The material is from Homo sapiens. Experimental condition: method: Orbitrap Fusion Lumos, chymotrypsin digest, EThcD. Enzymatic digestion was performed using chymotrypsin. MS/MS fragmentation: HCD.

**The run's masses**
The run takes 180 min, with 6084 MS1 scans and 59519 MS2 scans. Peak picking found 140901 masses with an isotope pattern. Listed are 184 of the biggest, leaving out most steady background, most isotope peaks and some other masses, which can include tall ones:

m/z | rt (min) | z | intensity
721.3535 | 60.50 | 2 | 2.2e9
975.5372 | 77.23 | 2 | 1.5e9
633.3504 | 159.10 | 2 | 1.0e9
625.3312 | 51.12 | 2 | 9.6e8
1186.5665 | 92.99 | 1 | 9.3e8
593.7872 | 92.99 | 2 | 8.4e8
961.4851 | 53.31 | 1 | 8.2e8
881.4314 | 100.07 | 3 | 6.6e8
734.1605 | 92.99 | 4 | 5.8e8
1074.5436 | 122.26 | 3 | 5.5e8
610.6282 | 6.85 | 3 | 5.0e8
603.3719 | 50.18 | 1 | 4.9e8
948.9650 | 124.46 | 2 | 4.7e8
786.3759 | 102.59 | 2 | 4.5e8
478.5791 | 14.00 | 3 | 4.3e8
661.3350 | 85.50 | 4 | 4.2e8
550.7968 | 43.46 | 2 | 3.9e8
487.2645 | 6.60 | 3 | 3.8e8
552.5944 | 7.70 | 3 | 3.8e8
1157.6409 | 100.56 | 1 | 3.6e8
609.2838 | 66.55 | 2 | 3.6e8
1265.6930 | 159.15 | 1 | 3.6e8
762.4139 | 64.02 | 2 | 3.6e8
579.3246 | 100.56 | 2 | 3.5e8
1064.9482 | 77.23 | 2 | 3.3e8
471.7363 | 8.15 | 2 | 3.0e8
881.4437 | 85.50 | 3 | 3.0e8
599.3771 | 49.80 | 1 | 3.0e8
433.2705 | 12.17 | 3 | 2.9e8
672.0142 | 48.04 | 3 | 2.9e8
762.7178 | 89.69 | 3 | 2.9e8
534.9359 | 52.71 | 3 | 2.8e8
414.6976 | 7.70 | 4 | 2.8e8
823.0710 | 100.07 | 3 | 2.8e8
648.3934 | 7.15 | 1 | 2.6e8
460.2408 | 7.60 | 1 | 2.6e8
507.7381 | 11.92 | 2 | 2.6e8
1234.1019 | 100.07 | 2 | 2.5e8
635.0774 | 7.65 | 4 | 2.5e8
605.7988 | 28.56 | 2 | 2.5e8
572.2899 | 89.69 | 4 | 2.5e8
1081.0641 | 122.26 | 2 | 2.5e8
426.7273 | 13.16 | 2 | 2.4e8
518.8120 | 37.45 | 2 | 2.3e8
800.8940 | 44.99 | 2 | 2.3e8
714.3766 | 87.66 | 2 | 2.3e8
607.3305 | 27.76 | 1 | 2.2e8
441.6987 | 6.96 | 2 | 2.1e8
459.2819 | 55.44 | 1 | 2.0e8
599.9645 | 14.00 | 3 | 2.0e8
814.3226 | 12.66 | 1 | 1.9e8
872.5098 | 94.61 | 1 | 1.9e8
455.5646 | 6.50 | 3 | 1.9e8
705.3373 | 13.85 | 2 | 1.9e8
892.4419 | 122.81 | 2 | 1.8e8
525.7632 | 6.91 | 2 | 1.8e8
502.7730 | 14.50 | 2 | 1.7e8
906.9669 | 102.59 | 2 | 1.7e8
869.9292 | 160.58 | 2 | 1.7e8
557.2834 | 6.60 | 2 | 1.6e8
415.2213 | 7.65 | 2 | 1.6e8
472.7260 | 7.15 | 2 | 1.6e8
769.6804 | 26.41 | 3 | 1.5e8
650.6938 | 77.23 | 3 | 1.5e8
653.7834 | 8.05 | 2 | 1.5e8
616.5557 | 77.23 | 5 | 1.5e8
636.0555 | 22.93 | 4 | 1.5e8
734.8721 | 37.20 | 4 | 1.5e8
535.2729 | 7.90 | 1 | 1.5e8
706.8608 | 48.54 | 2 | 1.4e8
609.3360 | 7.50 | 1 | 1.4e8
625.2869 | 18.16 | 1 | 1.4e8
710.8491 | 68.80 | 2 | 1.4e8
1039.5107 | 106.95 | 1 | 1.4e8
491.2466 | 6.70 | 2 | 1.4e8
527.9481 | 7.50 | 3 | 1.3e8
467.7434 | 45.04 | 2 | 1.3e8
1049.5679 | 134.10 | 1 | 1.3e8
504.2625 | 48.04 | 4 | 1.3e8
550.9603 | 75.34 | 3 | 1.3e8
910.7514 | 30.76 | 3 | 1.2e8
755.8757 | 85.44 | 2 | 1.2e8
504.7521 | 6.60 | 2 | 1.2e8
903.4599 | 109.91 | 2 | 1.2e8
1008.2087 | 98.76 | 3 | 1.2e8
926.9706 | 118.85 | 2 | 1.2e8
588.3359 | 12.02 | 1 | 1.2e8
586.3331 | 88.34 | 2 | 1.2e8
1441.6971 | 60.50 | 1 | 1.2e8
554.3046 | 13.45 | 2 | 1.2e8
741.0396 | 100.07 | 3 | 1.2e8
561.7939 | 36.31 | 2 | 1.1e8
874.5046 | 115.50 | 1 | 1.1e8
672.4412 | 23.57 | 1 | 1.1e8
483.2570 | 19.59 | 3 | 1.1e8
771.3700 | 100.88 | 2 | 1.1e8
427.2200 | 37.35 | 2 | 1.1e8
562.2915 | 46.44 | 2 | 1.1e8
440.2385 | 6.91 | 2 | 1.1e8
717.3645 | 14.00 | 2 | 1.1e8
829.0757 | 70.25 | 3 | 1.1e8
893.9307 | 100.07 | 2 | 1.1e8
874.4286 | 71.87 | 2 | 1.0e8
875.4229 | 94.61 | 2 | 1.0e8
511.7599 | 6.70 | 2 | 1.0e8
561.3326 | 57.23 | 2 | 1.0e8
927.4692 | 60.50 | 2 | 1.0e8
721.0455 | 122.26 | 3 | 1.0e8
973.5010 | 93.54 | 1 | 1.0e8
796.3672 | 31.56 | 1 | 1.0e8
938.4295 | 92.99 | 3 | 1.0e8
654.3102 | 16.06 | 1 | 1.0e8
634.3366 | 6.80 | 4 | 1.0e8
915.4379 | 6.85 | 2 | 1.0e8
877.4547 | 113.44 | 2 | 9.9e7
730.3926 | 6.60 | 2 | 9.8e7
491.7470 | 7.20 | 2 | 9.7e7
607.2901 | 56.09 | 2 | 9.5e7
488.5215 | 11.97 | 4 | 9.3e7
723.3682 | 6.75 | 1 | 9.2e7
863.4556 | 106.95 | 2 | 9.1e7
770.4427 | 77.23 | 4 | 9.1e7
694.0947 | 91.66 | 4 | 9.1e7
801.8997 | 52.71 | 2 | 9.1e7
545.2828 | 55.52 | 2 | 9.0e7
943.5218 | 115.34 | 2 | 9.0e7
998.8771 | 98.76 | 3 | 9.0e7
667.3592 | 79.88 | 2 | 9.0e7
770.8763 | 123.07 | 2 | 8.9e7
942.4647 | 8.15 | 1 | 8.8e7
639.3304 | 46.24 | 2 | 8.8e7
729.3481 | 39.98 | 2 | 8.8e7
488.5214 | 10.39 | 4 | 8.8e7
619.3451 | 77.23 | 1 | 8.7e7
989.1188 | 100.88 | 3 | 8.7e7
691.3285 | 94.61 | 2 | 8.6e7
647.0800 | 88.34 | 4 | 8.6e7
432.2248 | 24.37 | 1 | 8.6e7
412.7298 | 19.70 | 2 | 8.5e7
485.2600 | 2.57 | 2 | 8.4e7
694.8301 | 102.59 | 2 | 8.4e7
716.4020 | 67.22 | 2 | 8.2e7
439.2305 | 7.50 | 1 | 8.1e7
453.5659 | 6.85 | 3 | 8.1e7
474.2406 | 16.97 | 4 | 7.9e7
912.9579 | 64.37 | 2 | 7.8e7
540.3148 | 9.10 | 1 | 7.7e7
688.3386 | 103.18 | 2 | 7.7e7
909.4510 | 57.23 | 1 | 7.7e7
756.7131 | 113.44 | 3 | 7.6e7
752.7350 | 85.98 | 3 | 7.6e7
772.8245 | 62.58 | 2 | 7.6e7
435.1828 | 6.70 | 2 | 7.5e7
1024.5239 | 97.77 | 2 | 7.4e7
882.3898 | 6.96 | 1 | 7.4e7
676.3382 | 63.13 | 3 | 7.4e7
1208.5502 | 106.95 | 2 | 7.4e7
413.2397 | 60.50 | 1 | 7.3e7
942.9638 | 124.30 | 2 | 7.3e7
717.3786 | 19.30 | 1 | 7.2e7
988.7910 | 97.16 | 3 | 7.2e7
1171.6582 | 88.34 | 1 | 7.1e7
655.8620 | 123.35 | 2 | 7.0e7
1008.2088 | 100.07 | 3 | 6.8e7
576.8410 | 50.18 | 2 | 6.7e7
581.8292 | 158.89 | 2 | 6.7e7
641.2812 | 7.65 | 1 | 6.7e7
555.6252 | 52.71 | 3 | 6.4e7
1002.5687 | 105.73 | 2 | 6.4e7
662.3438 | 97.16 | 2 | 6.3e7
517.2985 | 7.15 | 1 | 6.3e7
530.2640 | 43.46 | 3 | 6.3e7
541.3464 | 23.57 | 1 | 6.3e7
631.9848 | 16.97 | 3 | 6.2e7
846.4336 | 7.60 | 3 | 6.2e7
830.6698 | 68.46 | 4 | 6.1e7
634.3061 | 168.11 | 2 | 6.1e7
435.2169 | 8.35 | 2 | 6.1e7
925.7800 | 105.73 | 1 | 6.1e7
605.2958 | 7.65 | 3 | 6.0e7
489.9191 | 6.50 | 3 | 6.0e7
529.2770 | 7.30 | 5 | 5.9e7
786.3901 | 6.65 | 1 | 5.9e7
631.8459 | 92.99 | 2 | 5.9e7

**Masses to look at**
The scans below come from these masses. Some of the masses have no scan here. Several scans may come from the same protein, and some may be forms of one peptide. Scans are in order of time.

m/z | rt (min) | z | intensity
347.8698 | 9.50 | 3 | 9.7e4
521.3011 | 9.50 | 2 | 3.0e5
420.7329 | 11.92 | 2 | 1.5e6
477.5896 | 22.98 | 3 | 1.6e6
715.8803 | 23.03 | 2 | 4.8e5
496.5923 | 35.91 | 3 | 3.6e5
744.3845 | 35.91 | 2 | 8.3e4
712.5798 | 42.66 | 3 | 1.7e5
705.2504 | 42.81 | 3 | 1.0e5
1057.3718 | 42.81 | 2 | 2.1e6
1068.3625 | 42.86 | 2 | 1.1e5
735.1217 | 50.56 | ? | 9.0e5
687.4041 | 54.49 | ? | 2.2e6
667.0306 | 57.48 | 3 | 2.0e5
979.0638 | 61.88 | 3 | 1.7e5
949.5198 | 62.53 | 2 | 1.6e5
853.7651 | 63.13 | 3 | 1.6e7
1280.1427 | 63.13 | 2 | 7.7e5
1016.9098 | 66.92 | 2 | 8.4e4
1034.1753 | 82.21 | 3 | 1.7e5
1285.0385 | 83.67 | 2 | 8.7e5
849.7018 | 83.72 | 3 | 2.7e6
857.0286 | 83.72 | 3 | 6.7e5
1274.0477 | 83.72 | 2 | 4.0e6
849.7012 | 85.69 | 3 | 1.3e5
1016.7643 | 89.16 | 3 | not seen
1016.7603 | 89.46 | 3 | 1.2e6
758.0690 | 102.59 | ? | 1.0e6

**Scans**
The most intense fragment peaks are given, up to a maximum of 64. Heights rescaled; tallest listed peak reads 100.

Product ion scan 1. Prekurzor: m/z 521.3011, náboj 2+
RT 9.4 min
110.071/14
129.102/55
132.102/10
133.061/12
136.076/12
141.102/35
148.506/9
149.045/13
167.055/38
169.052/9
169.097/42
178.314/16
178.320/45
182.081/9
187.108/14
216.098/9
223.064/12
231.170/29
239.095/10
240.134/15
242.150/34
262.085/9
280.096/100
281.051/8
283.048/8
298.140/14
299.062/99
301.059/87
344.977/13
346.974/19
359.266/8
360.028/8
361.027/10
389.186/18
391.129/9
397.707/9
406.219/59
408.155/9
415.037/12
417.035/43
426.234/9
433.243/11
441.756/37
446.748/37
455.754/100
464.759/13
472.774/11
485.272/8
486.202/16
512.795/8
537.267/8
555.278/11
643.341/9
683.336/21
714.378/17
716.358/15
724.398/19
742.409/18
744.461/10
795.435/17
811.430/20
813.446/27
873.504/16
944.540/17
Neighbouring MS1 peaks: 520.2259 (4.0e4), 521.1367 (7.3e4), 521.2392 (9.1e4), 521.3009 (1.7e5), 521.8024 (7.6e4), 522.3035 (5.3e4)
Hits: {"PAEKEQKVL": "confident, 99%"}
Annotation: 132.102 = y1, 231.170 = y2, 359.266 = y3, 744.461 = y6, 873.504 = y7, 944.540 = y8, 472.774 = y8++, 169.097 = b2, 298.140 = b3, 426.234 = b4, 555.278 = b5, 683.336 = b6, 811.430 = b7, 406.219 = b7++, 455.754 = b8++, 537.267 = b5-H2O, 397.707 = b7-NH3++, 446.748 = b8-H2O++, 141.102 = a2, 485.272 = internal-EQKV

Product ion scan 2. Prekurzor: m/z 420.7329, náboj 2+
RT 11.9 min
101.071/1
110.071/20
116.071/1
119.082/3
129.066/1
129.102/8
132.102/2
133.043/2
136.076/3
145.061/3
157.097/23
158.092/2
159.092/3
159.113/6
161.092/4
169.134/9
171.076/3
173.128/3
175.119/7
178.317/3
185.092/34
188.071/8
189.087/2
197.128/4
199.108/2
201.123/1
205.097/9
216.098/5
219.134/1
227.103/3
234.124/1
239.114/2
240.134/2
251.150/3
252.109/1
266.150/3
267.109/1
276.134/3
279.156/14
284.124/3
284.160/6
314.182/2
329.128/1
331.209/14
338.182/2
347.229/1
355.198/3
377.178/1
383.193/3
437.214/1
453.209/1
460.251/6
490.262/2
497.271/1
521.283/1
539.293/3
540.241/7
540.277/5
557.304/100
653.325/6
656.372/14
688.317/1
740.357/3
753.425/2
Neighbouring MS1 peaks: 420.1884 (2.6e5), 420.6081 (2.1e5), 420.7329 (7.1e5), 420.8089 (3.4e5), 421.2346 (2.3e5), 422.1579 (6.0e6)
Hits: {"SPVPEGVR": "confident, 99%"}
Annotation: 175.119 = y1, 331.209 = y3, 460.251 = y4, 557.304 = y5, 279.156 = y5++, 656.372 = y6, 753.425 = y7, 185.092 = b2, 284.160 = b3, 158.092 = y1-NH3, 314.182 = y3-NH3, 539.293 = y5-H2O, 540.277 = y5-NH3, 266.150 = b3-H2O, 157.097 = a2, 169.134 = internal-PV-CO, 197.128 = internal-PV, 199.108 = internal-PE-CO, 227.103 = internal-PE, 284.124 = internal-PEG, 383.193 = internal-VPEG

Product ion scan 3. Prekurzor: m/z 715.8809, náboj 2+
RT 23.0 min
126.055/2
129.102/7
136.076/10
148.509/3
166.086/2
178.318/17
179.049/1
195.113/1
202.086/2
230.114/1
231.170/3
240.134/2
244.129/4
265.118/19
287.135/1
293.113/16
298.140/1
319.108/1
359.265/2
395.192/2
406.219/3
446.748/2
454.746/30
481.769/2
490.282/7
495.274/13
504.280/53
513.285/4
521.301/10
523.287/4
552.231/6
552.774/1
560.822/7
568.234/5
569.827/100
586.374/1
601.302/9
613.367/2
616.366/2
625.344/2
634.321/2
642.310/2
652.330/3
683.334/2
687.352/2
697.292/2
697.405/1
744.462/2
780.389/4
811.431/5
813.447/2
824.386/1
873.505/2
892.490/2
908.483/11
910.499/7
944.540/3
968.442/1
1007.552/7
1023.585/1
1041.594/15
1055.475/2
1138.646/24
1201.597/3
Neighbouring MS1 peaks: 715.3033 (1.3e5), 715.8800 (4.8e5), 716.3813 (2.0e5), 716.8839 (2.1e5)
Against scan 1, this peptide measures about 389.16 Da heavier. Shared peaks include scan 1's y2, y3, y6, y7 and y8.
Hits: {"YEPPAEKEQKVL": "confident, 99%"}
Annotation: 231.170 = y2, 359.265 = y3, 616.366 = y5, 744.462 = y6, 873.505 = y7, 944.540 = y8, 1041.594 = y9, 521.301 = y9++, 1138.646 = y10, 569.827 = y10++, 293.113 = b2, 1023.585 = y9-H2O, 560.822 = y10-H2O++, 625.344 = y11-H2O++, 1055.475 = b9-NH3, 265.118 = a2, 195.113 = internal-PP, 298.140 = internal-PAE, 395.192 = internal-EPPA, 523.287 = internal-PPAEK, 652.330 = internal-PPAEKE, 683.334 = internal-PAEKEQ, 136.076 = imm. Y

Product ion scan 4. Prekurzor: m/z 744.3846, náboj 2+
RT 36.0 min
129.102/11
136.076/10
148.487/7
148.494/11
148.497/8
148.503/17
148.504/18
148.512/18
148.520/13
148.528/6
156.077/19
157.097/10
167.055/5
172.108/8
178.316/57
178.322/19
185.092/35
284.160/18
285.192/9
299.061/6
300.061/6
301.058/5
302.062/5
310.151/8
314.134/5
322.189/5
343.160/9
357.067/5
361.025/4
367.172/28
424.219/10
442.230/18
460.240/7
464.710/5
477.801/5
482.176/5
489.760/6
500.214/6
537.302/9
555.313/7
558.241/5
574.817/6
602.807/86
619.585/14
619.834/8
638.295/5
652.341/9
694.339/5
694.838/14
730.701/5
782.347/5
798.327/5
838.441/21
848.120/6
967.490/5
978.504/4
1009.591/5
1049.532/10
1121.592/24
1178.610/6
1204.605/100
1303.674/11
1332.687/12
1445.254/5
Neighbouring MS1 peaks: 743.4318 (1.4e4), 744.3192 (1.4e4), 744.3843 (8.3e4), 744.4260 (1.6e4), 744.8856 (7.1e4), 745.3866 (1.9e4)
Against scan 2, the neutral mass is about 647.30 Da heavier. The peaks in common include scan 2's b2 and b3. Shifted by that mass, divided by the ion's charge: scan 2's y3 to 978.504 (y10 here), y5 to 1204.605 (y12 here), y5++ to 602.807 (y12++ here), y6 to 1303.674 (y13 here).
Hits: {"SPVPEGVRLADGPGH": "probable, 90%"}
Annotation: 156.077 = y1, 310.151 = y3, 367.172 = y4, 978.504 = y10, 489.760 = y10++, 1204.605 = y12, 602.807 = y12++, 1303.674 = y13, 652.341 = y13++, 185.092 = b2, 284.160 = b3, 1121.592 = b11, 1178.610 = b12, 1332.687 = b14, 157.097 = a2

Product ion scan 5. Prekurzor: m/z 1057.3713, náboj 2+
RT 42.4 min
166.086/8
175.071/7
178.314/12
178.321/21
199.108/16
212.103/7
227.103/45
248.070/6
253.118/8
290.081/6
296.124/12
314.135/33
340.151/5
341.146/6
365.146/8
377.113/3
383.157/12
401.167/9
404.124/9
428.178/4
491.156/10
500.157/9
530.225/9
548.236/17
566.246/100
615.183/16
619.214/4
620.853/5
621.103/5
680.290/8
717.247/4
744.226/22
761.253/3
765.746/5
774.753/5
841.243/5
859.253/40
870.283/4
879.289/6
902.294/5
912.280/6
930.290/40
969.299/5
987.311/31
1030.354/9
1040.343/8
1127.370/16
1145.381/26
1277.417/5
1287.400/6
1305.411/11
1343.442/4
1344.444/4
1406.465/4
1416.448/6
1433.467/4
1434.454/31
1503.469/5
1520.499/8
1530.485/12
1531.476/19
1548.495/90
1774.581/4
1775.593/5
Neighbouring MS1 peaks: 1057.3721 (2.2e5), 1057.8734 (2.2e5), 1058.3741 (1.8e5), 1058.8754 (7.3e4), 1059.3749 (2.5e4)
Hits: {"DC(+57.02)SHDEDAGASC(+57.02)ENPESSF": "confident, 99%"}
Annotation: 166.086 = y1, 253.118 = y2, 340.151 = y3, 566.246 = y5, 680.290 = y6, 500.157 = b4, 615.183 = b5, 744.226 = b6, 859.253 = b7, 930.290 = b8, 987.311 = b9, 1145.381 = b11, 1305.411 = b12, 1434.454 = b13, 1548.495 = b14, 774.753 = b14++, 1774.581 = b16, 548.236 = y5-H2O, 841.243 = b7-H2O, 912.280 = b8-H2O, 969.299 = b9-H2O, 1040.343 = b10-H2O, 1127.370 = b11-H2O, 1287.400 = b12-H2O, 1416.448 = b13-H2O, 1530.485 = b14-H2O, 1531.476 = b14-NH3, 765.746 = b14-H2O++, 879.289 = b16-NH3++, 248.070 = a2, 902.294 = a8, 1277.417 = a12, 1406.465 = a13, 1520.499 = a14, 175.071 = internal-SS, 199.108 = internal-PE-CO, 212.103 = internal-NP, 227.103 = internal-PE, 290.081 = internal-C(+57.02)E, 296.124 = internal-PES-H2O, 314.135 = internal-PES, 341.146 = internal-ENP, 377.113 = internal-SC(+57.02)E, 401.167 = internal-PESS, 404.124 = internal-C(+57.02)EN, 428.178 = internal-NPES, 491.156 = internal-SC(+57.02)EN, 1775.593 = b16 isotope

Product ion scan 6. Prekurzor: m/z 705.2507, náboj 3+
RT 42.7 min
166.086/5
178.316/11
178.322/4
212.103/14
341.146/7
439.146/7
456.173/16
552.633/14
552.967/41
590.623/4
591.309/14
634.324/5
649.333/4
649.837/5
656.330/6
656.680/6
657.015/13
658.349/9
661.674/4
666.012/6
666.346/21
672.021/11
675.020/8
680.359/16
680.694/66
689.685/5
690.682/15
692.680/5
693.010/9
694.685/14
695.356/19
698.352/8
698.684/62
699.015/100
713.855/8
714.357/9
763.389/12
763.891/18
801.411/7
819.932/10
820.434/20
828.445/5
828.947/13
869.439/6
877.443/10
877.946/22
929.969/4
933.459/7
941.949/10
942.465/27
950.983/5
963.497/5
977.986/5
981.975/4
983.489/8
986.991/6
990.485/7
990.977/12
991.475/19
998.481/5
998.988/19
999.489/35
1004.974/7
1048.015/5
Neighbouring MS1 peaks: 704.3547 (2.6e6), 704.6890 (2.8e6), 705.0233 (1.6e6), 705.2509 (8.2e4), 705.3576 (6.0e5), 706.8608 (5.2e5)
Hits: {"DC(+57.02)SHDEDAGASC(+57.02)ENPESSF": "possible, 60%", "anything else": "possible, 40%"}
Annotation: 166.086 = y1

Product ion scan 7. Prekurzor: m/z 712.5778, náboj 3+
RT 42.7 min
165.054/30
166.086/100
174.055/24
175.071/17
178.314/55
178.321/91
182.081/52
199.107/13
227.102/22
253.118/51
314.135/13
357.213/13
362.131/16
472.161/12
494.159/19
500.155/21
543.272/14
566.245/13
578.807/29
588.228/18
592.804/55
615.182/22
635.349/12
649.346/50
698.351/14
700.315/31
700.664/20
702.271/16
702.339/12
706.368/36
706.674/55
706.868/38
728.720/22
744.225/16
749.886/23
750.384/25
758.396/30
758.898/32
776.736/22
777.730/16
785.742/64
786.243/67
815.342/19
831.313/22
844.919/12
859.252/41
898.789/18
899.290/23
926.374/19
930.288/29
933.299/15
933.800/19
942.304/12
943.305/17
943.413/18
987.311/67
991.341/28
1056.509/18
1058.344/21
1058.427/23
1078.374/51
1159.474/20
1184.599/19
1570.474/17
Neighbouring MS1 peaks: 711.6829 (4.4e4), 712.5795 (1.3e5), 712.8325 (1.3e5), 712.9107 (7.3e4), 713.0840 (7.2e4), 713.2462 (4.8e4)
Against scan 5, the neutral mass is about 21.98 Da heavier. The peaks in common include scan 5's b5, b6, b7, b8, b9, y1, y2 and y5. Shifted by that mass, divided by the ion's charge: that scan's b14 to 1570.474, b14++ to 785.742.
Hits: {"DC(+57.02)SHDEDAGASC(+57.02)ENPESSF and a sodium ion in place of a proton (+21.982 Da), position not fixed by the fragments": "probable, 90%"}
Annotation: 166.086 = y1, 253.118 = y2, 566.245 = y5, 831.313 = y7, 991.341 = y8, 1078.374 = y9, 500.155 = b4, 615.182 = b5, 744.225 = b6, 859.252 = b7, 930.288 = b8, 987.311 = b9, 494.159 = b9++, 1058.344 = b10, 728.720 = b13++, 1570.474 = b14, 785.742 = b14++, 898.789 = b16++, 942.304 = b17++, 776.736 = b14-H2O++, 933.299 = b17-H2O++, 933.800 = b17-NH3++, 472.161 = a4, 314.135 = internal-PES, 786.243 = b14++ isotope, 899.290 = b16++ isotope

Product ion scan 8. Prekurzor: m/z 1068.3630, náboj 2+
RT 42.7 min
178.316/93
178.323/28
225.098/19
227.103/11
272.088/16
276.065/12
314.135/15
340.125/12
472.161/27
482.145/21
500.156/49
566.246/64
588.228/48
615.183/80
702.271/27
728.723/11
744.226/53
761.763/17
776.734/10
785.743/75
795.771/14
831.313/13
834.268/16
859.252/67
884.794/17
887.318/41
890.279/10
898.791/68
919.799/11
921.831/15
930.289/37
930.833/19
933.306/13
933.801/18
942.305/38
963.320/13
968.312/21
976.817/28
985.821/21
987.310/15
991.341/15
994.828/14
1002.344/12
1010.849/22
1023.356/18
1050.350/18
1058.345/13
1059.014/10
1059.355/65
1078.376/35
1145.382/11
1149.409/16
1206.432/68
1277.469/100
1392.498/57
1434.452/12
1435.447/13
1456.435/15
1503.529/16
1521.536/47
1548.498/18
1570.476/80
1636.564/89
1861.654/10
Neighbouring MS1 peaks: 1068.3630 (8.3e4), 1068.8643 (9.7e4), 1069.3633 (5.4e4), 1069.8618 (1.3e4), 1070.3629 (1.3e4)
Hits: no peptide assigned

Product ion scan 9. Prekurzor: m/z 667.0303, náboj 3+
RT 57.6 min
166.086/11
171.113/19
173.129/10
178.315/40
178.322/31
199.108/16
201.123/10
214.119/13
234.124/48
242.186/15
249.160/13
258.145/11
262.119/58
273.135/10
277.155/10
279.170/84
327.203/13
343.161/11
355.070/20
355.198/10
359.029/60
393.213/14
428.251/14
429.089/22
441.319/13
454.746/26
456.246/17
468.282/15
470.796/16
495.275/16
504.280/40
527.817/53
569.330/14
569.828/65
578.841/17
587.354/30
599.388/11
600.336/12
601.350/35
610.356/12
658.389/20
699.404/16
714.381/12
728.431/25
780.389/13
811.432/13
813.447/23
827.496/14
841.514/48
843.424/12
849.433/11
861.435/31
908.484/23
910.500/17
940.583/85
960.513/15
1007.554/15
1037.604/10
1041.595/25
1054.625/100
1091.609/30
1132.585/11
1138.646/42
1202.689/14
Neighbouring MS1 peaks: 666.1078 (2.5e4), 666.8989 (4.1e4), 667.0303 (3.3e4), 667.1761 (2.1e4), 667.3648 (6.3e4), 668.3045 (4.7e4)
Compared with scan 3, the neutral mass is about 568.32 Da heavier. Recurring here: that scan's y9, y10 and y10++. Moved by the same mass: scan 3's b2 to 861.435 (b8 here).
Hits: {"TPSGILYEPPAEKEQKVL": "probable, 90%"}
Annotation: 1041.595 = y9, 1138.646 = y10, 569.828 = y10++, 199.108 = b2, 343.161 = b4, 456.246 = b5, 569.330 = b6, 861.435 = b8, 428.251 = y7-H2O++, 714.381 = b7-H2O, 843.424 = b8-H2O, 171.113 = a2, 258.145 = a3

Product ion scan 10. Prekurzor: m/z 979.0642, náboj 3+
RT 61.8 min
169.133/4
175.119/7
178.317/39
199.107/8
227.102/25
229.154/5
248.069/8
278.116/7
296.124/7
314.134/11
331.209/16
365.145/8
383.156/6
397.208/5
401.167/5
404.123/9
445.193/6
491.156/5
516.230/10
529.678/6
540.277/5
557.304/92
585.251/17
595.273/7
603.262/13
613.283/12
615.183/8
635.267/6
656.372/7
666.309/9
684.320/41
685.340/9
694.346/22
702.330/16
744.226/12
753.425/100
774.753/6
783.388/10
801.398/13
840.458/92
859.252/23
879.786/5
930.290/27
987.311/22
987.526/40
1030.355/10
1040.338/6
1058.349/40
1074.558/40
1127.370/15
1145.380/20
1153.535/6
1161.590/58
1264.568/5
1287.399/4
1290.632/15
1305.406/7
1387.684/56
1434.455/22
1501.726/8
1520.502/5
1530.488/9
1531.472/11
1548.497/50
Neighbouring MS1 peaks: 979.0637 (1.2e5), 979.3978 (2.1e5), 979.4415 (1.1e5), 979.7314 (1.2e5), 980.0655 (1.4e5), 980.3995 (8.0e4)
Compared with scan 5, this peptide measures about 821.44 Da heavier. Recurring here: scan 5's b7, b8, b9, b11, b12, b13, b14 and b14++. Moved by the same mass: scan 5's y1 to 987.526 (y9 here), y2 to 1074.558 (y10 here), y3 to 1161.590 (y11 here), y5 to 1387.684 (y13 here), y6 to 1501.726 (y14 here).
Hits: {"DC(+57.02)SHDEDAGASC(+57.02)ENPESSFSPVPEGVR": "confident, 99%"}
Annotation: 175.119 = y1, 331.209 = y3, 557.304 = y5, 656.372 = y6, 753.425 = y7, 840.458 = y8, 987.526 = y9, 1074.558 = y10, 1161.590 = y11, 1290.632 = y12, 1387.684 = y13, 694.346 = y13++, 1501.726 = y14, 615.183 = b5, 744.226 = b6, 859.252 = b7, 930.290 = b8, 987.311 = b9, 1058.349 = b10, 529.678 = b10++, 1145.380 = b11, 1305.406 = b12, 1434.455 = b13, 1548.497 = b14, 774.753 = b14++, 540.277 = y5-NH3, 685.340 = y13-H2O++, 1040.338 = b10-H2O, 1127.370 = b11-H2O, 1287.399 = b12-H2O, 1530.488 = b14-H2O, 1531.472 = b14-NH3, 248.069 = a2, 1030.355 = a10, 1520.502 = a14, 199.107 = internal-PE-CO, 227.102 = internal-PE, 296.124 = internal-PES-H2O, 314.134 = internal-PES, 401.167 = internal-PESS, 404.123 = internal-C(+57.02)EN, 491.156 = internal-SC(+57.02)EN, 635.267 = internal-PESSFS

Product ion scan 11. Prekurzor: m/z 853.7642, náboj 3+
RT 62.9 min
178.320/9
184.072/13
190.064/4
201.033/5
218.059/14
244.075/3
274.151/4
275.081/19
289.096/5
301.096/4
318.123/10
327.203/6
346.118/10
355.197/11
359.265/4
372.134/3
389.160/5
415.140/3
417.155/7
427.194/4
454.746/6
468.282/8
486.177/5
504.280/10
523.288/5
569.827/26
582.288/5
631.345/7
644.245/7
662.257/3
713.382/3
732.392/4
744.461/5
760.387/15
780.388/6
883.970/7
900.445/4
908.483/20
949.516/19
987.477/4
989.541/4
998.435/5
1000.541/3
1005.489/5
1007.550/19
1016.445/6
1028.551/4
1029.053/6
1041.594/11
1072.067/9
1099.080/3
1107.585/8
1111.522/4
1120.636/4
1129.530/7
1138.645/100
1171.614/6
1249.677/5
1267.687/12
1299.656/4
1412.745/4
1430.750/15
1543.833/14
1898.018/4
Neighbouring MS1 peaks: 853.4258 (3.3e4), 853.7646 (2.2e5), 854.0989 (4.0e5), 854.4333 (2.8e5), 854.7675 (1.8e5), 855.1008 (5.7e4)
Compared with scan 9, the neutral mass is about 560.20 Da heavier. The peaks in common include scan 9's y9, y10 and y10++. Moved by the same mass: scan 9's b5 to 1016.445 (b12 here), b6 to 1129.530 (b13 here).
Hits: {"GC(+57.02)GAASGTPSGILYEPPAEKEQKVL": "confident, 99%"}
Annotation: 359.265 = y3, 744.461 = y6, 1041.594 = y9, 1138.645 = y10, 569.827 = y10++, 1267.687 = y11, 1430.750 = y12, 1543.833 = y13, 1898.018 = y17, 949.516 = y17++, 1028.551 = y19++, 1072.067 = y20++, 1107.585 = y21++, 1171.614 = y23++, 218.059 = b2, 275.081 = b3, 346.118 = b4, 417.155 = b5, 662.257 = b8, 1016.445 = b12, 1129.530 = b13, 1120.636 = y10-H2O, 1249.677 = y11-H2O, 1412.745 = y12-H2O, 1099.080 = y21-NH3++, 486.177 = b6-H2O, 644.245 = b8-H2O, 998.435 = b12-H2O, 1111.522 = b13-H2O, 190.064 = a2, 318.123 = a4, 389.160 = a5, 289.096 = internal-C(+57.02)GA, 355.197 = internal-PSGI, 468.282 = internal-PSGIL, 523.288 = internal-PPAEK, 631.345 = internal-PSGILY, 1029.053 = y19++ isotope

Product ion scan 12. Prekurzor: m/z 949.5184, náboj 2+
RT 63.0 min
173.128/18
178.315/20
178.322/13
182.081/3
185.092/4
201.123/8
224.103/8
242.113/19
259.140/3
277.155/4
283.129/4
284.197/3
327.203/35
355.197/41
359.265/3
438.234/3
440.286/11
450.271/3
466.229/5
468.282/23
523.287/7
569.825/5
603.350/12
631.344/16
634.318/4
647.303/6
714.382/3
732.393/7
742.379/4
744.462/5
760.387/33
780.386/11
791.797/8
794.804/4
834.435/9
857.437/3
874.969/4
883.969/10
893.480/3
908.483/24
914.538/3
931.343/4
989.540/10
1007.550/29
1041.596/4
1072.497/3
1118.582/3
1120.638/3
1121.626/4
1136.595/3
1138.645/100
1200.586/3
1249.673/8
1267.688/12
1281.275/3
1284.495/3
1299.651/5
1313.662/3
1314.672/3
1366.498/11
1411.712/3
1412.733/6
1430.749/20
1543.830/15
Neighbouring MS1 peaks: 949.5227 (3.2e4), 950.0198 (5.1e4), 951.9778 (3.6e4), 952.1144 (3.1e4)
Compared with scan 9, the neutral mass is about 101.05 Da lighter. Recurring here: that scan's y9, y10 and y10++. Shifted by that mass: scan 9's b4 to 242.113 (b3 here), b5 to 355.197 (b4 here), b6 to 468.282 (b5 here), b8 to 760.387 (b7 here).
Hits: {"PSGILYEPPAEKEQKVL": "confident, 99%"}
Annotation: 359.265 = y3, 744.462 = y6, 1041.596 = y9, 1138.645 = y10, 569.825 = y10++, 1267.688 = y11, 1430.749 = y12, 1543.830 = y13, 185.092 = b2, 242.113 = b3, 355.197 = b4, 468.282 = b5, 631.344 = b6, 760.387 = b7, 857.437 = b8, 1411.712 = b13, 834.435 = b15++, 883.969 = b16++, 1120.638 = y10-H2O, 1121.626 = y10-NH3, 1249.673 = y11-H2O, 1412.733 = y12-H2O, 224.103 = b3-H2O, 450.271 = b5-H2O, 742.379 = b7-H2O, 874.969 = b16-H2O++, 327.203 = a4, 440.286 = a5, 603.350 = a6, 732.393 = a7, 277.155 = internal-LY, 284.197 = internal-GIL, 523.287 = internal-PPAEK

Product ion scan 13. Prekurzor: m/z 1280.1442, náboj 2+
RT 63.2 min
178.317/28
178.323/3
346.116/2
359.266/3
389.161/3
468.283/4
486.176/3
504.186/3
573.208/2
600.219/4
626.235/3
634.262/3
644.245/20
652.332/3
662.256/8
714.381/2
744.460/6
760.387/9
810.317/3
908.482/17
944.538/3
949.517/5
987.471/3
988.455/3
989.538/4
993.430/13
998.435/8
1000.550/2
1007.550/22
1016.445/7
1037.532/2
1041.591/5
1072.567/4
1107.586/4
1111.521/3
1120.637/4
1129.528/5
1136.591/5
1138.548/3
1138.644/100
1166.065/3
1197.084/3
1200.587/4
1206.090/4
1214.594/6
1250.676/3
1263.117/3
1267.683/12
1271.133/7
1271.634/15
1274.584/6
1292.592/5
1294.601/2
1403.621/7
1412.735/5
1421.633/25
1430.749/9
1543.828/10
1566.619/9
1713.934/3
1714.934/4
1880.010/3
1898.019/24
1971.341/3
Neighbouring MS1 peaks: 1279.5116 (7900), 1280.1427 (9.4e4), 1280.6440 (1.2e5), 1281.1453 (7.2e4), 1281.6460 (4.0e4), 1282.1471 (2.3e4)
The same neutral mass as scan 11, in a different charge state and at about the same time. The peaks in common include that scan's y9, y10, y11, y12, y13, y17, y17++ and y21++.
Hits: {"GC(+57.02)GAASGTPSGILYEPPAEKEQKVL": "confident, 99%"}
Annotation: 359.266 = y3, 744.460 = y6, 944.538 = y8, 1041.591 = y9, 1138.644 = y10, 1267.683 = y11, 1430.749 = y12, 1543.828 = y13, 1713.934 = y15, 1898.019 = y17, 949.517 = y17++, 1107.586 = y21++, 346.116 = b4, 504.186 = b6, 662.256 = b8, 1016.445 = b12, 1129.528 = b13, 1292.592 = b14, 1421.633 = b15, 1214.594 = b24++, 1120.637 = y10-H2O, 1412.735 = y12-H2O, 1880.010 = y17-H2O, 486.176 = b6-H2O, 644.245 = b8-H2O, 998.435 = b12-H2O, 1111.521 = b13-H2O, 1274.584 = b14-H2O, 1403.621 = b15-H2O, 634.262 = a8, 988.455 = a12, 1271.133 = precursor-H2O++, 1271.634 = precursor-NH3++, 468.283 = internal-PSGIL, 652.332 = internal-PPAEKE, 1714.934 = y15 isotope

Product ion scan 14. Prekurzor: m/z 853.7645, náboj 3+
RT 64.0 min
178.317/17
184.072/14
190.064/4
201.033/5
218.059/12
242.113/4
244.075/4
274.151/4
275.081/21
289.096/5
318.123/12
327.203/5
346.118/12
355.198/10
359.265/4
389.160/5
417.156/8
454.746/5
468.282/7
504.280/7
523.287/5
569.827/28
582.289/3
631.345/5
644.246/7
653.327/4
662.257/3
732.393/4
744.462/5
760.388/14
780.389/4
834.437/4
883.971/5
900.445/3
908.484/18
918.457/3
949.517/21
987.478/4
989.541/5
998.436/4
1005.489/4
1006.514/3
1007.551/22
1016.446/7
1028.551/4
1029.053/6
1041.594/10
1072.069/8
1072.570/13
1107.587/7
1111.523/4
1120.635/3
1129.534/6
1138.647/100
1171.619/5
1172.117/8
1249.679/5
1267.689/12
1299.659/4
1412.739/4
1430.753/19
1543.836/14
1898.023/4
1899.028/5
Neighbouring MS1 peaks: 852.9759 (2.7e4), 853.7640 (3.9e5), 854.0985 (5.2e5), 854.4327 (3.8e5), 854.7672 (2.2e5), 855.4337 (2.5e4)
Same precursor as scan 11. Shared peaks include scan 11's y12, y13, y17, y17++, y19++, y20++, y21++ and y23++.
Hits: {"GC(+57.02)GAASGTPSGILYEPPAEKEQKVL": "confident, 99%"}
Annotation: 359.265 = y3, 744.462 = y6, 1041.594 = y9, 1138.647 = y10, 569.827 = y10++, 1267.689 = y11, 1430.753 = y12, 1543.836 = y13, 1898.023 = y17, 949.517 = y17++, 1028.551 = y19++, 1072.069 = y20++, 1107.587 = y21++, 1171.619 = y23++, 218.059 = b2, 275.081 = b3, 346.118 = b4, 417.156 = b5, 662.257 = b8, 1016.446 = b12, 1129.534 = b13, 1120.635 = y10-H2O, 1249.679 = y11-H2O, 1412.739 = y12-H2O, 644.246 = b8-H2O, 998.436 = b12-H2O, 1111.523 = b13-H2O, 190.064 = a2, 318.123 = a4, 389.160 = a5, 242.113 = internal-PSG, 289.096 = internal-C(+57.02)GA, 355.198 = internal-PSGI, 468.282 = internal-PSGIL, 523.287 = internal-PPAEK, 631.345 = internal-PSGILY, 1029.053 = y19++ isotope, 1072.570 = y20++ isotope, 1172.117 = y23++ isotope, 1899.028 = y17 isotope

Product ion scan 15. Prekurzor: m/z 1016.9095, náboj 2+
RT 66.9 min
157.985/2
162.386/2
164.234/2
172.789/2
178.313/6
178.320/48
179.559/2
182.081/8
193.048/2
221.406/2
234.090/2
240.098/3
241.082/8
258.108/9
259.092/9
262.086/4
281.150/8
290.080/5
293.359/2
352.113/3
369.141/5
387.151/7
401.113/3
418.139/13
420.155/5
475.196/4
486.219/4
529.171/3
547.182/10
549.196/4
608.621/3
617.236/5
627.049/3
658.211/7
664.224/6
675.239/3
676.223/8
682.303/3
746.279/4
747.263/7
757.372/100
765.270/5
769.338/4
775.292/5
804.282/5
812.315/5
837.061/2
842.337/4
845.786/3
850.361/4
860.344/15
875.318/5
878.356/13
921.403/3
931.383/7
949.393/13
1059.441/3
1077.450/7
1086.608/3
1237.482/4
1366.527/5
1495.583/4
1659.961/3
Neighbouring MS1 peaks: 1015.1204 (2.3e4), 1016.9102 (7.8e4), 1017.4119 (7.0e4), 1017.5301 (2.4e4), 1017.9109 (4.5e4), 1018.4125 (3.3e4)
Hits: {"C(+57.02)TGTEDTLAQC(+57.02)EQEEVY": "confident, 99%"}
Annotation: 182.081 = y1, 281.150 = y2, 262.086 = b2, 420.155 = b4, 549.196 = b5, 664.224 = b6, 765.270 = b7, 878.356 = b8, 949.393 = b9, 1077.450 = b10, 1237.482 = b11, 1366.527 = b12, 747.263 = b7-H2O, 860.344 = b8-H2O, 931.383 = b9-H2O, 1059.441 = b10-H2O, 234.090 = a2, 850.361 = a8, 921.403 = a9, 369.141 = internal-EQE-H2O, 387.151 = internal-EQE, 418.139 = internal-QC(+57.02)E, 486.219 = internal-QEEV, 547.182 = internal-C(+57.02)EQE

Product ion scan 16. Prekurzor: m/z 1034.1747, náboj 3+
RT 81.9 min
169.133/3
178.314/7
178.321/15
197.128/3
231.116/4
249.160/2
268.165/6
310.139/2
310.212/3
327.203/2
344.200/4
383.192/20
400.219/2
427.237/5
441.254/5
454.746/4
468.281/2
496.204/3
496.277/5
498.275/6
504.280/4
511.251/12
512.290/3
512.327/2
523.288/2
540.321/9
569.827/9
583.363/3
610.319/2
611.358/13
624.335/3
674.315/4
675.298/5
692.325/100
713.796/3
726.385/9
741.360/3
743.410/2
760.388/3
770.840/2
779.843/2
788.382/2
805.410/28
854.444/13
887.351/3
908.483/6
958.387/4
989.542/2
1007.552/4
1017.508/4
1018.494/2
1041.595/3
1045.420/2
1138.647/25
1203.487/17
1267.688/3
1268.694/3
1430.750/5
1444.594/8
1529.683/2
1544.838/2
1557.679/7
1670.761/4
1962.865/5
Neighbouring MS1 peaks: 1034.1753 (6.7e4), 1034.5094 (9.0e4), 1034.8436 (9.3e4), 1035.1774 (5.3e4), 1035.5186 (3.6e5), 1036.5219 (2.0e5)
Hits: {"C(+39.99)RELGC(+57.02)GAASGTPSGILYEPPAEKEQKVL": "unlikely, 35%", "anything else": "likely, 65%"}
Annotation: 1041.595 = y9, 1138.647 = y10, 569.827 = y10++, 1267.688 = y11, 1430.750 = y12, 887.351 = b8, 958.387 = b9, 1045.420 = b10, 1203.487 = b12, 1444.594 = b15, 1557.679 = b16, 1670.761 = b17, 1962.865 = b19, 512.290 = y9-H2O++, 713.796 = b15-H2O++, 1529.683 = a16, 468.281 = internal-PSGIL, 523.288 = internal-PPAEK, 1268.694 = y11 isotope

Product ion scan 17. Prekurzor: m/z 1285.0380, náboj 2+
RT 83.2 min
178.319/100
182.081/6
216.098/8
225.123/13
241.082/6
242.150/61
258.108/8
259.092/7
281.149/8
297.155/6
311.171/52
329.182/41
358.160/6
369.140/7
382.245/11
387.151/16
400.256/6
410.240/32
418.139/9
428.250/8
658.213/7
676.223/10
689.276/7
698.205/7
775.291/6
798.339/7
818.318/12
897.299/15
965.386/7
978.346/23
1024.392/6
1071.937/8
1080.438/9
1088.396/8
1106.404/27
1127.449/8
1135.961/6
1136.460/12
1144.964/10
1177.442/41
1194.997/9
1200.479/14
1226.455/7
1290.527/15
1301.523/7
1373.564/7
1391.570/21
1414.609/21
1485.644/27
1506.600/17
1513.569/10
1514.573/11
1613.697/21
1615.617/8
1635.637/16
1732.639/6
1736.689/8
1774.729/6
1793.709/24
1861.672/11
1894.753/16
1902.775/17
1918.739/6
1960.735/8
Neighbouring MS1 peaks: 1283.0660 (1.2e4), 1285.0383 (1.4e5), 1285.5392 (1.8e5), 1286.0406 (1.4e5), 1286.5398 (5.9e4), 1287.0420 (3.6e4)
Hits: {"IQSVSC(+57.02)TGTEDTLAQC(+57.02)EQEEVY plus a sodium ion in place of a proton (+21.982 Da), site not determined": "probable, 90%"}
Annotation: 182.081 = y1, 281.149 = y2, 689.276 = y5, 818.318 = y6, 978.346 = y7, 1106.404 = y8, 1177.442 = y9, 1290.527 = y10, 1391.570 = y11, 1506.600 = y12, 1635.637 = y13, 1736.689 = y14, 1793.709 = y15, 1894.753 = y16, 242.150 = b2, 329.182 = b3, 428.250 = b4, 1088.396 = y8-H2O, 1373.564 = y11-H2O, 225.123 = b2-NH3, 311.171 = b3-H2O, 410.240 = b4-H2O, 400.256 = a4, 216.098 = internal-QS, 258.108 = internal-EQ, 418.139 = internal-QC(+57.02)E

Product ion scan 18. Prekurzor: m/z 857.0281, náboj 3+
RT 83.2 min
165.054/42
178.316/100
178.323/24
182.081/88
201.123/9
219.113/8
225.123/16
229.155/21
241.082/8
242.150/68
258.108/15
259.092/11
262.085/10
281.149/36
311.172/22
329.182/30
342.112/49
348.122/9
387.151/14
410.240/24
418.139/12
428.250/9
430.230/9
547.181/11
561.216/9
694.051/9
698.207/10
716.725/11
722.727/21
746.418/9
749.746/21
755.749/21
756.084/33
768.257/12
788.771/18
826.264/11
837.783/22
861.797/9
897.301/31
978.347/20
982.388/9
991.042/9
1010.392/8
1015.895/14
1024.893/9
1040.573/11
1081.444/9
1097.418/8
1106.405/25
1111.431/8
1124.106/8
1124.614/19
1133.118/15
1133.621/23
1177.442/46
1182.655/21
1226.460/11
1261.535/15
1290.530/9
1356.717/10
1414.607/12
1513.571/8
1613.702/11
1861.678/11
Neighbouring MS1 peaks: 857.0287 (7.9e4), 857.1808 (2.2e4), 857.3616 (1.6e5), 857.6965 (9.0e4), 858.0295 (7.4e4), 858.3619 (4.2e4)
Hits: {"IQSVSC(+57.02)TGTEDTLAQC(+57.02)EQEEVY + a sodium ion in place of a proton (+21.982 Da) (site open)": "possible, 40%", "anything else": "possible, 60%"}
Annotation: 182.081 = y1, 281.149 = y2, 561.216 = y4, 978.347 = y7, 1106.405 = y8, 1177.442 = y9, 1290.530 = y10, 242.150 = b2, 329.182 = b3, 428.250 = b4, 225.123 = b2-NH3, 311.172 = b3-H2O, 410.240 = b4-H2O, 1261.535 = b12-H2O, 387.151 = internal-EQE, 418.139 = internal-QC(+57.02)E, 547.181 = internal-C(+57.02)EQE

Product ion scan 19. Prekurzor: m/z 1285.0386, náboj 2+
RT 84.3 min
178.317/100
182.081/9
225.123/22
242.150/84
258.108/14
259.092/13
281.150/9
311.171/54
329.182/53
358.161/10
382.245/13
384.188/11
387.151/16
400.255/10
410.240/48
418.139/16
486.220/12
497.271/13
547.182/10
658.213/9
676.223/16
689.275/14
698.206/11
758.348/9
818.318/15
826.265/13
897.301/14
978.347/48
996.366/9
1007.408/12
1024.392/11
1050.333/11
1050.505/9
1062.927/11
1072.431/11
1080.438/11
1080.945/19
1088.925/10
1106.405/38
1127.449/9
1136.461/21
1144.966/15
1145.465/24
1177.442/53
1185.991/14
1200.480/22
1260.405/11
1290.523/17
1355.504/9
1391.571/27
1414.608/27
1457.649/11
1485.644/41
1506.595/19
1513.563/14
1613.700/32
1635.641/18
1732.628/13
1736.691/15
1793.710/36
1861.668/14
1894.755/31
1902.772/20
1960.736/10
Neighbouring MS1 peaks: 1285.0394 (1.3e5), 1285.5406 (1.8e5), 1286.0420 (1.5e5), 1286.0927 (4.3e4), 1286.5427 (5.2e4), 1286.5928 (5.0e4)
The same precursor as scan 17. The peaks in common include scan 17's y9, y10, y11, y12, y13, y14, y15 and y16.
Hits: {"IQSVSC(+57.02)TGTEDTLAQC(+57.02)EQEEVY, carrying a sodium ion in place of a proton (+21.982 Da) at an undetermined site": "probable, 90%"}
Annotation: 182.081 = y1, 281.150 = y2, 689.275 = y5, 818.318 = y6, 978.347 = y7, 1106.405 = y8, 1177.442 = y9, 1290.523 = y10, 1391.571 = y11, 1506.595 = y12, 1635.641 = y13, 1736.691 = y14, 1793.710 = y15, 1894.755 = y16, 242.150 = b2, 329.182 = b3, 225.123 = b2-NH3, 311.171 = b3-H2O, 410.240 = b4-H2O, 497.271 = b5-H2O, 758.348 = b7-H2O, 258.108 = internal-EQ, 418.139 = internal-QC(+57.02)E

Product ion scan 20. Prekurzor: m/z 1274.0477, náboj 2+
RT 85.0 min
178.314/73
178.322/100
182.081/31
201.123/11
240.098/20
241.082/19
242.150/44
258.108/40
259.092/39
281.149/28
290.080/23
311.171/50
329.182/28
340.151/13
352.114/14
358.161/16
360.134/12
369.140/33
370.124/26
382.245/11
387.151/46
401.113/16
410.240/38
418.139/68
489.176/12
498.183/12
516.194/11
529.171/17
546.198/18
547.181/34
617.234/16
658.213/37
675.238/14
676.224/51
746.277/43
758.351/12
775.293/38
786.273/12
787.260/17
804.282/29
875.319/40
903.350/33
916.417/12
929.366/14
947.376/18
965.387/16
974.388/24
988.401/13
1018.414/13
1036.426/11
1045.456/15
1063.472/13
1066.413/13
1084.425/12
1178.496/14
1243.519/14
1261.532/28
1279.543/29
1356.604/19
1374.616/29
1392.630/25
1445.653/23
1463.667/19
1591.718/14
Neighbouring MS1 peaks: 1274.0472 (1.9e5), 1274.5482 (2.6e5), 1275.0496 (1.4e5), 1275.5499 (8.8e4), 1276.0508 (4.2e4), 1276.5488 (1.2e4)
Against scan 17, the neutral mass is about 21.98 Da lighter. The peaks in common include that scan's b2, b3, y1 and y2. Shifted by that mass: scan 17's y8 to 1084.425.
Hits: {"IQSVSC(+57.02)TGTEDTLAQC(+57.02)EQEEVY": "probable, 90%"}
Annotation: 182.081 = y1, 281.149 = y2, 1084.425 = y8, 242.150 = b2, 329.182 = b3, 1063.472 = b10, 1178.496 = b11, 1279.543 = b12, 1392.630 = b13, 1463.667 = b14, 1591.718 = b15, 1066.413 = y8-H2O, 311.171 = b3-H2O, 410.240 = b4-H2O, 758.351 = b7-H2O, 916.417 = b9-H2O, 1045.456 = b10-H2O, 1261.532 = b12-H2O, 1374.616 = b13-H2O, 1445.653 = b14-H2O, 340.151 = internal-EEV-H2O, 358.161 = internal-EEV, 360.134 = internal-AQC(+57.02), 369.140 = internal-EQE-H2O, 387.151 = internal-EQE, 418.139 = internal-QC(+57.02)E, 489.176 = internal-AQC(+57.02)E, 516.194 = internal-EQEE, 546.198 = internal-QC(+57.02)EQ, 547.181 = internal-C(+57.02)EQE

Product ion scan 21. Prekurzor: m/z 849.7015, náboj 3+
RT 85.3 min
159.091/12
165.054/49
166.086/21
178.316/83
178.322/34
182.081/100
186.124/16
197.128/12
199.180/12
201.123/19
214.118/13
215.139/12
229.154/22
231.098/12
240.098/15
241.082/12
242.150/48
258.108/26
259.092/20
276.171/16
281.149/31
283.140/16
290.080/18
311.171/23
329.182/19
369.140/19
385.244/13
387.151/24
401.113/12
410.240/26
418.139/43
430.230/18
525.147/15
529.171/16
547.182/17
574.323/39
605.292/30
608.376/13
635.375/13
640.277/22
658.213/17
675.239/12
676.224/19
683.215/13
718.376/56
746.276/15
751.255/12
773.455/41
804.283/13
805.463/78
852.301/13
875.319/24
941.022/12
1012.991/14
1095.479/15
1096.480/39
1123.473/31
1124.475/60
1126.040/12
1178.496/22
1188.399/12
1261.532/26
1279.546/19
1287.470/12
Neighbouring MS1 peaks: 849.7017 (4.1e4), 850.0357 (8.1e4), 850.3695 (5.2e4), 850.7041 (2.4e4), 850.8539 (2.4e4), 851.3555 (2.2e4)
Same neutral mass as scan 20, at another charge and at about the same time. Recurring here: scan 20's b2, b3, b11, b12, y1 and y2.
Hits: {"IQSVSC(+57.02)TGTEDTLAQC(+57.02)EQEEVY": "probable, 90%"}
Annotation: 182.081 = y1, 281.149 = y2, 242.150 = b2, 329.182 = b3, 1178.496 = b11, 1279.546 = b12, 311.171 = b3-H2O, 410.240 = b4-H2O, 1261.532 = b12-H2O, 369.140 = internal-EQE-H2O, 387.151 = internal-EQE, 418.139 = internal-QC(+57.02)E, 547.182 = internal-C(+57.02)EQE

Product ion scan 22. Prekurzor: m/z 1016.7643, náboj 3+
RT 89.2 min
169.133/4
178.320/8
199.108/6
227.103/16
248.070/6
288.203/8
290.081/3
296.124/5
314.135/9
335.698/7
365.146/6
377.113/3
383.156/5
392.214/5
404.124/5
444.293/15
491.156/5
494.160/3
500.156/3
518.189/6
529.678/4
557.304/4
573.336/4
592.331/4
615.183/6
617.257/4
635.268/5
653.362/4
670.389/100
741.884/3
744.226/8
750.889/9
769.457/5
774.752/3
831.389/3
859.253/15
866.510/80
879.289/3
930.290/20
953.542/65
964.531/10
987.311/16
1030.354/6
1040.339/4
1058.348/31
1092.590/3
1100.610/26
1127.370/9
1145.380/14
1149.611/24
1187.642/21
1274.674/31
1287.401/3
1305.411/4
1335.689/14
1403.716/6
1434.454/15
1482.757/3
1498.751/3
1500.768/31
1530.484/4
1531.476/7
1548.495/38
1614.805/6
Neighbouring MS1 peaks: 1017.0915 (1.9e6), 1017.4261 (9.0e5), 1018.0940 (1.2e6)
Compared with scan 10, this peptide measures about 113.10 Da heavier. Shared peaks include that scan's b9, b10, b10++, b11, b12, b13, b14 and b14++. Shifted by that mass: scan 10's y5 to 670.389 (y6 here), y6 to 769.457 (y7 here), y7 to 866.510 (y8 here), y8 to 953.542 (y9 here), y9 to 1100.610 (y10 here).
Hits: {"DC(+57.02)SHDEDAGASC(+57.02)ENPESSFSPVPEGVRL": "probable, 90%"}
Annotation: 288.203 = y2, 444.293 = y4, 573.336 = y5, 670.389 = y6, 335.698 = y6++, 769.457 = y7, 866.510 = y8, 953.542 = y9, 1100.610 = y10, 1187.642 = y11, 1274.674 = y12, 1403.716 = y13, 1500.768 = y14, 750.889 = y14++, 1614.805 = y15, 500.156 = b4, 615.183 = b5, 744.226 = b6, 859.253 = b7, 930.290 = b8, 987.311 = b9, 494.160 = b9++, 1058.348 = b10, 529.678 = b10++, 1145.380 = b11, 1305.411 = b12, 1434.454 = b13, 1548.495 = b14, 774.752 = b14++, 653.362 = y6-NH3, 1482.757 = y14-H2O, 741.884 = y14-H2O++, 1040.339 = b10-H2O, 1127.370 = b11-H2O, 1287.401 = b12-H2O, 1530.484 = b14-H2O, 1531.476 = b14-NH3, 879.289 = b16-NH3++, 248.070 = a2, 1030.354 = a10, 199.108 = internal-PE-CO, 227.103 = internal-PE, 290.081 = internal-C(+57.02)E, 296.124 = internal-PES-H2O, 314.135 = internal-PES, 377.113 = internal-SC(+57.02)E, 404.124 = internal-C(+57.02)EN, 491.156 = internal-SC(+57.02)EN, 635.268 = internal-PESSFS

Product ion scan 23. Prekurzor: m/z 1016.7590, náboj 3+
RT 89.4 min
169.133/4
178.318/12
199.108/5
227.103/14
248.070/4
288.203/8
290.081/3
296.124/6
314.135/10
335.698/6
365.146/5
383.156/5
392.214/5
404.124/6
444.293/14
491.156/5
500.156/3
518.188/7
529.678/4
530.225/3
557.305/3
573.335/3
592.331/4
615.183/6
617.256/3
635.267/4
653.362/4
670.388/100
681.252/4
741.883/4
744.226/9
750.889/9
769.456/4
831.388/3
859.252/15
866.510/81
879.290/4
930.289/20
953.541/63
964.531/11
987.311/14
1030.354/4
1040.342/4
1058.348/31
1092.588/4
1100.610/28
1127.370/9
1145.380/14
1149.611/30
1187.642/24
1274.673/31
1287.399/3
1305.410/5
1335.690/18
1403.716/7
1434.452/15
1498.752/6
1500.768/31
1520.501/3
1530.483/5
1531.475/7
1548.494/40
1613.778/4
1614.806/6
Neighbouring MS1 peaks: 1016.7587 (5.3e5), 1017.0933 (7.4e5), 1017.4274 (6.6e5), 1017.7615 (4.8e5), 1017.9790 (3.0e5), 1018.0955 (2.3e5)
The same precursor as scan 22 and at about the same time. Shared peaks include scan 22's y9, y10, y11, y12, y13, y14, y14++ and y15.
Hits: {"DC(+57.02)SHDEDAGASC(+57.02)ENPESSFSPVPEGVRL": "confident, 99%"}
Annotation: 288.203 = y2, 444.293 = y4, 573.335 = y5, 670.388 = y6, 335.698 = y6++, 769.456 = y7, 866.510 = y8, 953.541 = y9, 1100.610 = y10, 1187.642 = y11, 1274.673 = y12, 1403.716 = y13, 1500.768 = y14, 750.889 = y14++, 1614.806 = y15, 500.156 = b4, 615.183 = b5, 744.226 = b6, 859.252 = b7, 930.289 = b8, 987.311 = b9, 1058.348 = b10, 529.678 = b10++, 1145.380 = b11, 1305.410 = b12, 1434.452 = b13, 1548.494 = b14, 653.362 = y6-NH3, 741.883 = y14-H2O++, 1040.342 = b10-H2O, 1127.370 = b11-H2O, 1287.399 = b12-H2O, 1530.483 = b14-H2O, 1531.475 = b14-NH3, 879.290 = b16-NH3++, 248.070 = a2, 1030.354 = a10, 1520.501 = a14, 199.108 = internal-PE-CO, 227.103 = internal-PE, 290.081 = internal-C(+57.02)E, 296.124 = internal-PES-H2O, 314.135 = internal-PES, 404.124 = internal-C(+57.02)EN, 491.156 = internal-SC(+57.02)EN, 635.267 = internal-PESSFS

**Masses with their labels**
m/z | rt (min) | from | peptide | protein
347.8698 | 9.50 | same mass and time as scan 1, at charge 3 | PAEKEQKVL | CD5L
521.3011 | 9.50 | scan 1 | PAEKEQKVL | CD5L
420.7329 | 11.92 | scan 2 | SPVPEGVR | CD5L
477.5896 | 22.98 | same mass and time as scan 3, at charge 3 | YEPPAEKEQKVL | CD5L
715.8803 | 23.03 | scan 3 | YEPPAEKEQKVL | CD5L
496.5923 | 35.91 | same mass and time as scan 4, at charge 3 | SPVPEGVRLADGPGH | CD5L
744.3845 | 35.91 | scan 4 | SPVPEGVRLADGPGH | CD5L
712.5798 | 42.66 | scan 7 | DC(+57.02)SHDEDAGASC(+57.02)ENPESSF with a sodium ion in place of a proton (+21.982 Da) (unlocalised) | CD5L
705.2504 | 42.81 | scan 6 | DC(+57.02)SHDEDAGASC(+57.02)ENPESSF (uncertain) | CD5L, if the peptide is right
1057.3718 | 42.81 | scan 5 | DC(+57.02)SHDEDAGASC(+57.02)ENPESSF | CD5L
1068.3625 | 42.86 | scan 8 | not assigned | -
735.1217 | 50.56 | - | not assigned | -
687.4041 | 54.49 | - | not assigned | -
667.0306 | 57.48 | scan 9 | TPSGILYEPPAEKEQKVL | CD5L
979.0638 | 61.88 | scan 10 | DC(+57.02)SHDEDAGASC(+57.02)ENPESSFSPVPEGVR | CD5L
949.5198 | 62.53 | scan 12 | PSGILYEPPAEKEQKVL | CD5L
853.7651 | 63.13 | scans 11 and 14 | GC(+57.02)GAASGTPSGILYEPPAEKEQKVL | CD5L
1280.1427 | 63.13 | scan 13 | GC(+57.02)GAASGTPSGILYEPPAEKEQKVL | CD5L
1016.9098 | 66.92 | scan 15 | C(+57.02)TGTEDTLAQC(+57.02)EQEEVY | CD5L
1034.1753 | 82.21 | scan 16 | C(+39.99)RELGC(+57.02)GAASGTPSGILYEPPAEKEQKVL (only a guess) | CD5L, if the peptide is right
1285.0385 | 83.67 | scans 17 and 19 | IQSVSC(+57.02)TGTEDTLAQC(+57.02)EQEEVY plus a sodium ion in place of a proton (+21.982 Da), site not determined | CD5L
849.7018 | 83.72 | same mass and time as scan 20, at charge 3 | IQSVSC(+57.02)TGTEDTLAQC(+57.02)EQEEVY | CD5L
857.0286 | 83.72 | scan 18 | IQSVSC(+57.02)TGTEDTLAQC(+57.02)EQEEVY + a sodium ion in place of a proton (+21.982 Da) (site open) (only a guess) | CD5L, if the peptide is right
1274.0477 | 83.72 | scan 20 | IQSVSC(+57.02)TGTEDTLAQC(+57.02)EQEEVY | CD5L
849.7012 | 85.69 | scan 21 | IQSVSC(+57.02)TGTEDTLAQC(+57.02)EQEEVY | CD5L
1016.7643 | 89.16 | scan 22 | DC(+57.02)SHDEDAGASC(+57.02)ENPESSFSPVPEGVRL | CD5L
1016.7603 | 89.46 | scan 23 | DC(+57.02)SHDEDAGASC(+57.02)ENPESSFSPVPEGVRL | CD5L
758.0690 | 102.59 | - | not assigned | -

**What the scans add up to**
- Scans 1, 2, 3, 4, 5, 7, 9, 10, 11, 12, 13, 14, 15, 17, 19, 20, 21, 22 and 23: 12 peptides of CD5 antigen-like (CD5L, O43866). These scans cover residues 66-146 of its 347 residues. Scans 6, 16 and 18 may belong here too.